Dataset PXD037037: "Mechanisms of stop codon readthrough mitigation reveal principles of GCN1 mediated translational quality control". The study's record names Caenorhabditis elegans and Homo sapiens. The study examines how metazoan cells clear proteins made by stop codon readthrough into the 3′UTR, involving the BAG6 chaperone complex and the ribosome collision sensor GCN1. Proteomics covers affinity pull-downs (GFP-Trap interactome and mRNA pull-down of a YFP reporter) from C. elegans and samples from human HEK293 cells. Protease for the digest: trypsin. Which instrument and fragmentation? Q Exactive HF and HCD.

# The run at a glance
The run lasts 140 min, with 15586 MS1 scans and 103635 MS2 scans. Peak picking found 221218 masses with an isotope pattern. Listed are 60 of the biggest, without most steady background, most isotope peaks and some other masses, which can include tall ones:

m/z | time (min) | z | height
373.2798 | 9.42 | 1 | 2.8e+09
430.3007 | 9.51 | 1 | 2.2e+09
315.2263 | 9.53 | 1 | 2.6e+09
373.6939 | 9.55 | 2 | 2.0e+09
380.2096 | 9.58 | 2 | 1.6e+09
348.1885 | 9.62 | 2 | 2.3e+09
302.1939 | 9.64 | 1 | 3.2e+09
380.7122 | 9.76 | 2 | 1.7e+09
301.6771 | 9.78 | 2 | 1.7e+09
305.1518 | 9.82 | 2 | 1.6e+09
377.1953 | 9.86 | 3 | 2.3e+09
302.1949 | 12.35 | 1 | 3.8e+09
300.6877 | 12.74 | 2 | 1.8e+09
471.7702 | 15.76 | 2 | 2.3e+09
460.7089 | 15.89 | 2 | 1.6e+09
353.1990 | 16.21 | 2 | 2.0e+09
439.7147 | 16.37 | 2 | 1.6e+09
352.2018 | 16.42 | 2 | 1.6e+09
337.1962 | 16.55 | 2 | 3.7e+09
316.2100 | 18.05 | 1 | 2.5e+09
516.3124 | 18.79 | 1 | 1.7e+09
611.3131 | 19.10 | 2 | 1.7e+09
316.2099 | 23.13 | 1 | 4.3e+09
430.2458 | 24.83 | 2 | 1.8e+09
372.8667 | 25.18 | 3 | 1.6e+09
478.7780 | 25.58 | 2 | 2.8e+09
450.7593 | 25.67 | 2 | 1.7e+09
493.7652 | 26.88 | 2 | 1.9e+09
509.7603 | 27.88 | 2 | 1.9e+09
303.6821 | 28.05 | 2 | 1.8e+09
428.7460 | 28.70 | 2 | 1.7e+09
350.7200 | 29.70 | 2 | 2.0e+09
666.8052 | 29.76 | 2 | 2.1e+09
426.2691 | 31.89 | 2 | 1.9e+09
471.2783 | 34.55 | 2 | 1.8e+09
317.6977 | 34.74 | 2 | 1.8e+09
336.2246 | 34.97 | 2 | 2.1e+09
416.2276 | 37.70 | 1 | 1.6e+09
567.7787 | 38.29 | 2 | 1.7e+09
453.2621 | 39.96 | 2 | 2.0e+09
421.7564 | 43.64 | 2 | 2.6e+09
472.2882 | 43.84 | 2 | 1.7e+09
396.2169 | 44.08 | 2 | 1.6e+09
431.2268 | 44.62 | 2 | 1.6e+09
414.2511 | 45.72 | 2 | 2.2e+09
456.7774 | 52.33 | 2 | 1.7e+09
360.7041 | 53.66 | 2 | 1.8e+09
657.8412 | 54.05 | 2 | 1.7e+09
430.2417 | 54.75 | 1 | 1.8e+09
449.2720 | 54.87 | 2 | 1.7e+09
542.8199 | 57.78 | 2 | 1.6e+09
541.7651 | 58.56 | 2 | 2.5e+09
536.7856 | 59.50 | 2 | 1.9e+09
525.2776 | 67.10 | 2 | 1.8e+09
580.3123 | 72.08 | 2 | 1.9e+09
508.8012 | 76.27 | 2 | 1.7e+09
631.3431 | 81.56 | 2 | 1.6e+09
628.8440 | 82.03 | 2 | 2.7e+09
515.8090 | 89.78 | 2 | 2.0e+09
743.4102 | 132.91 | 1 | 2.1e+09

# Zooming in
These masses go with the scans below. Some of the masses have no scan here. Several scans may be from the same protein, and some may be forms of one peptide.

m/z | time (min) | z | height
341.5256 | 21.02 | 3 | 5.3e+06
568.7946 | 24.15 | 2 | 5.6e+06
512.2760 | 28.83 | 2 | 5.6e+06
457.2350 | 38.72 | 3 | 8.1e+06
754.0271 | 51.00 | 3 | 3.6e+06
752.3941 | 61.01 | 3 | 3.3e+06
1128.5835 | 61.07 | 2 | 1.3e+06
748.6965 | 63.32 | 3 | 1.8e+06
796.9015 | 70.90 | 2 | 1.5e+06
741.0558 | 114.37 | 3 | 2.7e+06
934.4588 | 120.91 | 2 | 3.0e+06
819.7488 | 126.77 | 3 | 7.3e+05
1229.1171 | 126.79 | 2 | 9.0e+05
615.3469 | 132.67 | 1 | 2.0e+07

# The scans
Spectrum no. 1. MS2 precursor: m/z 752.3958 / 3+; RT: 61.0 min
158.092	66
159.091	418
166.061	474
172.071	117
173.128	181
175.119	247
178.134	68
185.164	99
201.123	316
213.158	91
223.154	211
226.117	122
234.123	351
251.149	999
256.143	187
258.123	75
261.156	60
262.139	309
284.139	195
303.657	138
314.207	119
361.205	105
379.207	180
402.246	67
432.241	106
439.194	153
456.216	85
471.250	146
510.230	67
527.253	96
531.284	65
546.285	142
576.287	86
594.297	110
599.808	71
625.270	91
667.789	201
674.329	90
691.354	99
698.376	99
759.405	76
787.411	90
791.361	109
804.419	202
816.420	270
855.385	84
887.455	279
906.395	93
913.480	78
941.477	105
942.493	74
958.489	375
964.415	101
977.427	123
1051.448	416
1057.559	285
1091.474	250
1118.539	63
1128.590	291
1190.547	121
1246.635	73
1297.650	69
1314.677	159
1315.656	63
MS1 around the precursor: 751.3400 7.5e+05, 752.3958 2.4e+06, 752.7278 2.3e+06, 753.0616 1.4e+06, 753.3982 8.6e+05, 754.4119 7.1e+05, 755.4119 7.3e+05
Sequence: IHQNTPLHWAVAAGNVNAVDK, 0.99
From: Palmitoyltransferase ZDHHC13 (ZDHHC13, Q8IUH4, Homo sapiens)
Peaks accounted for: b_2 at 251.15, immonium W at 159.09, y_10 at 958.49, y_2 at 262.14, y_12 at 1128.59, y_11 at 1057.56, y_9 at 887.46, y_8 at 816.42, a_2 at 223.15, b_3 at 379.21, y_13 at 1314.68, b_8^2 at 471.25, y_5 at 546.29, internal GN at 172.07, b_5 at 594.30, y_4 at 432.24, y_3 at 361.21, b_6 at 691.35, b_6-NH3 at 674.33, b_7-NH3 at 787.41, b_5-H2O at 576.29, y_7 at 759.41, internal WA at 258.12, b_10^2 at 599.81, y_13-NH3 at 1297.65
Likely also present: GLPWSC[Carbamidomethyl]SADEVQR (2+), giving y_1 at 175.12, y_3 at 402.25, y_4 at 531.28, y_8 at 964.42, y_9 at 1051.45

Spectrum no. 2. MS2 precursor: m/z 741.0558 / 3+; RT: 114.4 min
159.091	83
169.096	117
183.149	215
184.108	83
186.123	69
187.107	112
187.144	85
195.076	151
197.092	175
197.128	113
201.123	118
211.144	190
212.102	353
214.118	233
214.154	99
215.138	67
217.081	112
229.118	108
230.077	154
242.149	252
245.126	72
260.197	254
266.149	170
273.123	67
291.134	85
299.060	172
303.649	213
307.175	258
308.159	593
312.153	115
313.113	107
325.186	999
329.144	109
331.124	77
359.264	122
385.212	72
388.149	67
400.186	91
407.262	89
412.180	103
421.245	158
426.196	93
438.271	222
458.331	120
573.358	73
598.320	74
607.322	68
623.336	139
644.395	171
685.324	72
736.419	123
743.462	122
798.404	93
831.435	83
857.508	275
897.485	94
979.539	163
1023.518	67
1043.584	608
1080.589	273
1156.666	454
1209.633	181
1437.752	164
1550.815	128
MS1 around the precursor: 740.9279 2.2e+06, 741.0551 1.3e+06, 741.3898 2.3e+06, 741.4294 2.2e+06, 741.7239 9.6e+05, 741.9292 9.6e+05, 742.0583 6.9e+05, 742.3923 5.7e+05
Sequence: VNDTIQIDLETGK[Carboxymethyl]ITDFIK, 0.75 or none of these, 0.25
From: Small ribosomal subunit protein eS4, X isoform (RPS4X, P62701, Homo sapiens), if the peptide is right
Peaks accounted for: y_9 at 1080.59, y_2 at 260.20, b_2 at 214.12, y_10 at 1209.63, b_2-NH3 at 197.09, y_12 at 1437.75, y_8 at 979.54, y_5 at 623.34, y_13 at 1550.82, y_6 at 736.42, b_3 at 329.14, internal NDT-H2O at 313.11, b_4-H2O at 412.18, y_3 at 407.26, y_14-NH3^2 at 831.44, internal NDT at 331.12, a_2 at 186.12

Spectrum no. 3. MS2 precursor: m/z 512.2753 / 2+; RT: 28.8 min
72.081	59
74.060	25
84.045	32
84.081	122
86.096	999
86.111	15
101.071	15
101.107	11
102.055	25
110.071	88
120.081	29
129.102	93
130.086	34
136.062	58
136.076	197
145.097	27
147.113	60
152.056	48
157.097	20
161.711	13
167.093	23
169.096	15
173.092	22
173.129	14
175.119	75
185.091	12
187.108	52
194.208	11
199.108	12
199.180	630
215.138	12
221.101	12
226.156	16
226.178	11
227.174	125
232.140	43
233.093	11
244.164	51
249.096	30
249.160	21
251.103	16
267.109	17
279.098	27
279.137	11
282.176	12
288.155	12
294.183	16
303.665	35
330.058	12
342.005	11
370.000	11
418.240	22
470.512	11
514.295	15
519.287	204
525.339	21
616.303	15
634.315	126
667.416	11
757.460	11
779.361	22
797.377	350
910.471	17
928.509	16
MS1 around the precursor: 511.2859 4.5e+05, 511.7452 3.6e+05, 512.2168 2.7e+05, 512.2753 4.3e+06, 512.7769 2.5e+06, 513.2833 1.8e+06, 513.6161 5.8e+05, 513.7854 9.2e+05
Sequence: LIYDTK[Carboxymethyl]GR, 0.75 or none of these, 0.25
From: Small ribosomal subunit protein eS4, X isoform (RPS4X, P62701, Homo sapiens), if the peptide is right
Peaks accounted for: immonium L/I at 86.10, a_2 at 199.18, y_6 at 797.38, y_4 at 519.29, immonium Y at 136.08, y_5 at 634.32, b_2 at 227.17, y_1 at 175.12, y_2 at 232.14, internal YD at 279.10, immonium T at 74.06, y_3 at 418.24, y_6-H2O at 779.36, internal YD-CO at 251.10, y_5-H2O at 616.30, internal TK[Carboxymethyl] at 288.16

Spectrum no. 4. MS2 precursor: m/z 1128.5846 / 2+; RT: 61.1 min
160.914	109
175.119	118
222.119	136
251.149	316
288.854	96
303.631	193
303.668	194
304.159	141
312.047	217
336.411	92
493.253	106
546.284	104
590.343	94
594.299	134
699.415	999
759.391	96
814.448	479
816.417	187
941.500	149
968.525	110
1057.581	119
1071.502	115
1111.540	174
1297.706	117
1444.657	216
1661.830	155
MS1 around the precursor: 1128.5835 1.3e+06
Sequence: IHQNTPLHWAVAAGNVNAVDK via the M+1 peak, 0.90
From: Palmitoyltransferase ZDHHC13 (ZDHHC13, Q8IUH4, Homo sapiens)
Peaks accounted for: b_2 at 251.15, y_8 at 816.42, b_8 at 941.50, b_5 at 594.30, y_11 at 1057.58, b_11 at 1297.71, b_4 at 493.25, y_5 at 546.28, y_7 at 759.39

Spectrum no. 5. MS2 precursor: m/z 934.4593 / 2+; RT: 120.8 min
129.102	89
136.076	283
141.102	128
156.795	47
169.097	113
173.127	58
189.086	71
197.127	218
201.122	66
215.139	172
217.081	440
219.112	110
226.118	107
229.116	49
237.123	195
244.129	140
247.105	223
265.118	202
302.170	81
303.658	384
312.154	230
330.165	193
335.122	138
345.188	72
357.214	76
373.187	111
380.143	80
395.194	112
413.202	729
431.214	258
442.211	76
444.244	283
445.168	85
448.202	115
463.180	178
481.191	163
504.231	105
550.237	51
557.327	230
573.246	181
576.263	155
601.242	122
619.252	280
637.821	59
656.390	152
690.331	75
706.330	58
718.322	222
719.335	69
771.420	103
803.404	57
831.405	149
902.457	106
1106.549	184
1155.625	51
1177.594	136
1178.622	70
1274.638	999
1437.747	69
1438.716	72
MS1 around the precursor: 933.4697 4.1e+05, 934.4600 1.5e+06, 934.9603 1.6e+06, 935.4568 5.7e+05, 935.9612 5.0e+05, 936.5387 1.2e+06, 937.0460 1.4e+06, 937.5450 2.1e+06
Sequence: TDITYPAGFMDVISID[Dehydrated]K, 0.90
From: Small ribosomal subunit protein eS4, X isoform (RPS4X, P62701, Homo sapiens)
Peaks accounted for: y_12 at 1274.64, b_4-H2O at 413.20, b_2 at 217.08, y_4 at 444.24, immonium Y at 136.08, internal PAGFMD at 619.25, b_4 at 431.21, y_5 at 557.33, b_3-H2O at 312.15, internal TY-H2O at 247.11, internal IT-H2O at 197.13, internal TY at 265.12, internal TY-CO at 237.12, b_3 at 330.17, y_10 at 1106.55, internal IT at 215.14, b_5-H2O at 576.26, y_6 at 656.39, y_2 at 244.13, y_11 at 1177.59, internal PA-CO at 141.10, internal PA at 169.10, internal PAGF at 373.19, y_2-H2O at 226.12, y_8 at 902.46, y_7 at 771.42, y_1-H2O at 129.10, a_3 at 302.17, y_3 at 357.21, a_2 at 189.09, internal IS at 201.12, y_12^2 at 637.82, internal IS-CO at 173.13, internal DI at 229.12

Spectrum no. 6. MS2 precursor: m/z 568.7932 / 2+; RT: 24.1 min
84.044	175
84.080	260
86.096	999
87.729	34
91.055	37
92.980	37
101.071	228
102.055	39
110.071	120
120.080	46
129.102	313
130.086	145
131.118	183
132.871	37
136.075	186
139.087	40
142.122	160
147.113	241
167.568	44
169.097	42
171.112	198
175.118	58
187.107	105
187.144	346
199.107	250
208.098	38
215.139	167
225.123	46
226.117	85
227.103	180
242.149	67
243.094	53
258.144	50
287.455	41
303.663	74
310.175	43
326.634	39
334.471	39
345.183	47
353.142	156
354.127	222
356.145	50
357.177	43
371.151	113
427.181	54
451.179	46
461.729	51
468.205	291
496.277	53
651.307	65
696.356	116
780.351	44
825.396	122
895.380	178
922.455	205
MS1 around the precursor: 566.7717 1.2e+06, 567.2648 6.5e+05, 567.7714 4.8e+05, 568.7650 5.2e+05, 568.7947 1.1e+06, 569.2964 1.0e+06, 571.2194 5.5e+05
Sequence: ITPEEAK[Carboxymethyl]YK, 0.75 or none of these, 0.25
From: Small ribosomal subunit protein eS4, X isoform (RPS4X, P62701, Homo sapiens), if the peptide is right
Peaks accounted for: immonium L/I at 86.10, a_2 at 187.14, y_1-H2O at 129.10, immonium K-NH3 at 84.08, y_1 at 147.11, y_7 at 922.46, immonium Y at 136.08, immonium E-H2O at 84.04, b_2 at 215.14, y_1-NH3 at 130.09, y_6 at 825.40, y_5 at 696.36, internal PEEA at 427.18, y_3 at 496.28, y_7^2 at 461.73, internal PEE at 356.15, y_2 at 310.18, immonium E at 102.06

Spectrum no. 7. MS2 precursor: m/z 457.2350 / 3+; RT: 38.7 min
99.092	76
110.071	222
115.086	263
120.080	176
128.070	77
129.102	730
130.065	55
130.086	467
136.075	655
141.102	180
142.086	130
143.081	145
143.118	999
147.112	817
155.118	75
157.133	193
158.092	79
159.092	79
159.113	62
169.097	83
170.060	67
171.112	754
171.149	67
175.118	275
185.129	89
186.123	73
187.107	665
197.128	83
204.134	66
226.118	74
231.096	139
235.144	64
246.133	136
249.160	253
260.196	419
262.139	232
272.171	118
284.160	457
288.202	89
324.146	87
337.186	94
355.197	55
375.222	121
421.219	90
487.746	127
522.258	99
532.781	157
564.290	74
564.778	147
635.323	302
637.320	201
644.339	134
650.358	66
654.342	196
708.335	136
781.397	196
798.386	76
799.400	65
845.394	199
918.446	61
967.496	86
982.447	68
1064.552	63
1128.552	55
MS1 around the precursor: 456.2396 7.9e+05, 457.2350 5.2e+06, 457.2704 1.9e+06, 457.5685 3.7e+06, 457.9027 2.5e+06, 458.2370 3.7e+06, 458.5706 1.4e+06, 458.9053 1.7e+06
Sequence: VAAPK[Carboxymethyl]HWM[Oxidation]LDK, 0.75 or none of these, 0.25
From: Small ribosomal subunit protein eS4, X isoform (RPS4X, P62701, Homo sapiens) (or a close relative), if the peptide is right
Peaks accounted for: a_2 at 143.12, y_1 at 147.11, b_2 at 171.11, y_1-H2O at 129.10, y_1-NH3 at 130.09, y_2 at 262.14, immonium H at 110.07, y_6 at 845.39, y_6-CH4SO at 781.40, y_8-CH4SO^2 at 532.78, y_8^2 at 564.78, y_5 at 708.34, y_5-CH4SO at 644.34, y_3 at 375.22, y_4 at 522.26, internal PK[Carboxymethyl]H at 421.22, y_7-CH4SO at 967.50, immonium W at 159.09, y_8-CH4SO at 1064.55, internal APK[Carboxymethyl] at 355.20, y_8 at 1128.55

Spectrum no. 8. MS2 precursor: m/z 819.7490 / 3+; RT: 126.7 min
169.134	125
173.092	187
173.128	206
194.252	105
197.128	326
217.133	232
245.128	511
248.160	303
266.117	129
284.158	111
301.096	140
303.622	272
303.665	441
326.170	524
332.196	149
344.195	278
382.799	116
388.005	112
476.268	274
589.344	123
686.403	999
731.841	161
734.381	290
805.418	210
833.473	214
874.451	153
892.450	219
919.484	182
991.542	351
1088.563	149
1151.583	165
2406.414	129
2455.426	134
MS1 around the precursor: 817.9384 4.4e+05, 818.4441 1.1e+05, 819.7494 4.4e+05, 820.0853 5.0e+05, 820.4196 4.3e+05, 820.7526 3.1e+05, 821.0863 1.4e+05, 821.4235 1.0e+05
Sequence: PFVYGGLASITAEC[Carbamidomethyl]GTFPIDLTK, 0.99
From: Kidney mitochondrial carrier protein 1 (SLC25A30, Q5SVS4, Homo sapiens)
Peaks accounted for: y_6 at 686.40, internal PID at 326.17, b_2 at 245.13, y_9 at 991.54, y_2 at 248.16, b_7 at 734.38, b_3 at 344.20, y_4 at 476.27, a_2 at 217.13, b_9 at 892.45, y_7 at 833.47, b_8 at 805.42, internal TA at 173.09, y_10 at 1151.58, b_9-H2O at 874.45, b_11-H2O at 1088.56, y_5 at 589.34

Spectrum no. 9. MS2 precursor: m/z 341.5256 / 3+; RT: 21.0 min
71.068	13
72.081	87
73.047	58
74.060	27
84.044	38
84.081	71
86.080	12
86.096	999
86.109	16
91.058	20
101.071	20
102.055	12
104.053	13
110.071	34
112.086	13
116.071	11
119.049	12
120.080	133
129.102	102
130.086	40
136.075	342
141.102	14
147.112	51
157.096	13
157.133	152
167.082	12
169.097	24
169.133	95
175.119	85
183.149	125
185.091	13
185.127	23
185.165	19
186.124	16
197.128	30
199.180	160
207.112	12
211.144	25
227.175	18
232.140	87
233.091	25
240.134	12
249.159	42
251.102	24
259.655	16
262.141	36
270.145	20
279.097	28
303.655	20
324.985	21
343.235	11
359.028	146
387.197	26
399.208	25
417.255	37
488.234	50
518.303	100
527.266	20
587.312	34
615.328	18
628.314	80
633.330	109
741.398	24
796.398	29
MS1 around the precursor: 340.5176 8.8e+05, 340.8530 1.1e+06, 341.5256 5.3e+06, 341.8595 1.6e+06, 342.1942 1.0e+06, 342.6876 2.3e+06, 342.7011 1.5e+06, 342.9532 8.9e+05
Sequence: LIYDTK[Carbamidomethyl]GR, 0.90
From: Small ribosomal subunit protein eS4, X isoform (RPS4X, P62701, Homo sapiens)
Peaks accounted for: immonium L/I at 86.10, immonium Y at 136.08, a_2 at 199.18, y_5 at 633.33, y_4 at 518.30, y_2 at 232.14, y_1 at 175.12, y_3 at 417.26, y_6 at 796.40, internal YD at 279.10, immonium T at 74.06, internal YD-CO at 251.10, b_2 at 227.18, y_4^2 at 259.66, immonium R-NH3 at 112.09

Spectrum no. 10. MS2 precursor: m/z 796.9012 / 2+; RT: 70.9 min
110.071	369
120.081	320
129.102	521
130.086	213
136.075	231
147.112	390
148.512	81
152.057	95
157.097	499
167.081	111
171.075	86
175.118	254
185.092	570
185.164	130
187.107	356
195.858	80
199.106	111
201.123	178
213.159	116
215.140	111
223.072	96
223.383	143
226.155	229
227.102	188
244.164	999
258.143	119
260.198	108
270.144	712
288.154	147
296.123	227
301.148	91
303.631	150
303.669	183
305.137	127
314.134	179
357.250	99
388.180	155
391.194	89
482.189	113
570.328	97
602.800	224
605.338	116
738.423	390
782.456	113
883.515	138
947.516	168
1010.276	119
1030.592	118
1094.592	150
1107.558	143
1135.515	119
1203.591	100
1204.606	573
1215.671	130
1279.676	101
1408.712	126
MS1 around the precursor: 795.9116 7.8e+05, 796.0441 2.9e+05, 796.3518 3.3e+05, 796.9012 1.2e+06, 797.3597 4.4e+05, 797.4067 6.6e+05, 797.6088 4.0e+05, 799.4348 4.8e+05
Sequence: SPEGQFTQLM[Oxidation]TLPK, 0.99
From: Phosphatidate cytidylyltransferase, mitochondrial (TAMM41, Q96BW9, Homo sapiens)
Peaks accounted for: y_2 at 244.16, b_2 at 185.09, y_1-H2O at 129.10, a_2 at 157.10, y_1 at 147.11, immonium F at 120.08, y_2-H2O at 226.16, b_3-H2O at 296.12, y_1-NH3 at 130.09, b_3 at 314.13, y_8 at 947.52, y_9 at 1094.59, y_11-CH4SO at 1215.67, y_12 at 1408.71, b_10 at 1135.52, y_9-CH4SO at 1030.59, y_5 at 605.34, b_5-NH3 at 482.19, b_2-H2O at 167.08, y_11 at 1279.68, y_3 at 357.25

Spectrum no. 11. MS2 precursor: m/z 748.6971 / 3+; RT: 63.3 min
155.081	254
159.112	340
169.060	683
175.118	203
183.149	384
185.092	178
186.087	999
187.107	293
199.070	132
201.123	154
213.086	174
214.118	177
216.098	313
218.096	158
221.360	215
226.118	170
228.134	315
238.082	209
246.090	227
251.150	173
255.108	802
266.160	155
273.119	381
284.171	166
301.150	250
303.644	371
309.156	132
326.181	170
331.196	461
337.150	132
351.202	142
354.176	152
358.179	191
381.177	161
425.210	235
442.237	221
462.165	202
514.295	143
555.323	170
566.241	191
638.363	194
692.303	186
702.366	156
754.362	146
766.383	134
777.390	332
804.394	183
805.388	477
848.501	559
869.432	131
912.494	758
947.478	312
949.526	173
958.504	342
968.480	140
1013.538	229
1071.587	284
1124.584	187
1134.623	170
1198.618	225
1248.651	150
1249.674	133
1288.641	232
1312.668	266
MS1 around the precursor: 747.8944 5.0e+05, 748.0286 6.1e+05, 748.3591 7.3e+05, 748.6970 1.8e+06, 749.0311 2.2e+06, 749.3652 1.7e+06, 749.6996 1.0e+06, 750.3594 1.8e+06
Sequence: GQSVNMTDVNGQTPLM[Oxidation]LSAHK, 0.99
From: Palmitoyltransferase ZDHHC13 (ZDHHC13, Q8IUH4, Homo sapiens)
Peaks accounted for: b_2 at 186.09, b_3-H2O at 255.11, y_8 at 912.49, b_2-NH3 at 169.06, y_8-CH4SO at 848.50, b_3 at 273.12, y_12 at 1312.67, internal SVN at 301.15, y_4-NH3 at 425.21, y_9 at 1013.54, y_11 at 1198.62, y_4 at 442.24, internal NMTD at 462.17, y_6-CH4SO at 638.36, internal PLM[Oxidation] at 358.18, y_10-NH3 at 1124.58, y_5 at 555.32, y_11-CH4SO at 1134.62, y_2 at 284.17, y_6 at 702.37, y_2-H2O at 266.16, b_4-H2O at 354.18

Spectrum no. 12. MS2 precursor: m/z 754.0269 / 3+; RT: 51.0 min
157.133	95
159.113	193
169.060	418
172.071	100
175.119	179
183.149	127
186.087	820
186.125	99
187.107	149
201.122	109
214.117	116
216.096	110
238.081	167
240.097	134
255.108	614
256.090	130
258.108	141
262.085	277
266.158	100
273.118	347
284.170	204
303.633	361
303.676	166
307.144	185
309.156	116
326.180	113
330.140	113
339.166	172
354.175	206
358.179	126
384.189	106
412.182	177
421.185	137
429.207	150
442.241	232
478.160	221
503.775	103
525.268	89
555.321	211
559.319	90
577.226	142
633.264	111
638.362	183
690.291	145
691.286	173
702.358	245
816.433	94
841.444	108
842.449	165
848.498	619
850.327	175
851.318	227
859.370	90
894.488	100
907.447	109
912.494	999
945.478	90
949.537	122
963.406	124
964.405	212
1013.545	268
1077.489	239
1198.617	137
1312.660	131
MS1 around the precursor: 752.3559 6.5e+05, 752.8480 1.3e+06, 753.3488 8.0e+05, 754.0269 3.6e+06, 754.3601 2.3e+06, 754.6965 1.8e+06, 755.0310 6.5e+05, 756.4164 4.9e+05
Relative to scan 11, this peptide measures about 15.99 Da heavier. Shared peaks include that scan's y_2, y_4, y_5, y_6, y_8, y_9, y_11 and y_12.
Sequence: GQSVNM[Oxidation]TDVNGQTPLM[Oxidation]LSAHK, 0.99
From: Palmitoyltransferase ZDHHC13 (ZDHHC13, Q8IUH4, Homo sapiens)
Peaks accounted for: y_8 at 912.49, b_2 at 186.09, y_8-CH4SO at 848.50, b_3-H2O at 255.11, b_2-NH3 at 169.06, b_3 at 273.12, internal NM[Oxidation] at 262.09, y_9 at 1013.55, y_6 at 702.36, y_4 at 442.24, internal NM[Oxidation]TD at 478.16, y_5 at 555.32, b_4-H2O at 354.18, y_2 at 284.17, internal SV-CO at 159.11, y_6-CH4SO at 638.36, internal QSVN at 429.21, internal SV at 187.11, y_11 at 1198.62, y_12 at 1312.66, b_3-NH3 at 256.09, internal PLM[Oxidation] at 358.18, y_9-CH4SO at 949.54, internal VN at 214.12, b_6 at 633.26, internal QS at 216.10, internal LS at 201.12, internal GQTP at 384.19, internal NG at 172.07, y_8-H2O at 894.49, y_2-H2O at 266.16, internal VN-CO at 186.13

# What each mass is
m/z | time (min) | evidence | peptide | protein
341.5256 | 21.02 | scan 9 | LIYDTK[Carbamidomethyl]GR | RPS4X
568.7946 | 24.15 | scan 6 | ITPEEAK[Carboxymethyl]YK (uncertain) | RPS4X, if the peptide is right
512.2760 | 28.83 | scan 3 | LIYDTK[Carboxymethyl]GR (uncertain) | RPS4X, if the peptide is right
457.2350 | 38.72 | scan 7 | VAAPK[Carboxymethyl]HWM[Oxidation]LDK (uncertain) | RPS4X (or a close relative), if the peptide is right
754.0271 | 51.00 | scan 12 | GQSVNM[Oxidation]TDVNGQTPLM[Oxidation]LSAHK | ZDHHC13
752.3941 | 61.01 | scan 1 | IHQNTPLHWAVAAGNVNAVDK | ZDHHC13
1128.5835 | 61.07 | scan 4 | IHQNTPLHWAVAAGNVNAVDK via the M+1 peak | ZDHHC13
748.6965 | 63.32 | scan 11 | GQSVNMTDVNGQTPLM[Oxidation]LSAHK | ZDHHC13
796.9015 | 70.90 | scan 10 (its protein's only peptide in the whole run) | SPEGQFTQLM[Oxidation]TLPK | TAMM41 (rests on one peptide)
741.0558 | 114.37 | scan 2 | VNDTIQIDLETGK[Carboxymethyl]ITDFIK (uncertain) | RPS4X, if the peptide is right
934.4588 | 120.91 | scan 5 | TDITYPAGFMDVISID[Dehydrated]K | RPS4X
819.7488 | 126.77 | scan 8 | PFVYGGLASITAEC[Carbamidomethyl]GTFPIDLTK | SLC25A30
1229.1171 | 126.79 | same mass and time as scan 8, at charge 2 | PFVYGGLASITAEC[Carbamidomethyl]GTFPIDLTK | SLC25A30
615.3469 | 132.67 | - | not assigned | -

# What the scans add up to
- Scans 1, 4, 11 and 12: 2 peptides of Palmitoyltransferase ZDHHC13 (ZDHHC13, Q8IUH4, Homo sapiens). These scans cover residues 172-192 and 215-235 of its 622 residues.
- Scans 5 and 9: 2 peptides of Small ribosomal subunit protein eS4, X isoform (RPS4X, P62701, Homo sapiens). These scans cover residues 78-94 and 101-108 of its 263 residues. Scans 2, 3, 6 and 7 may belong here too.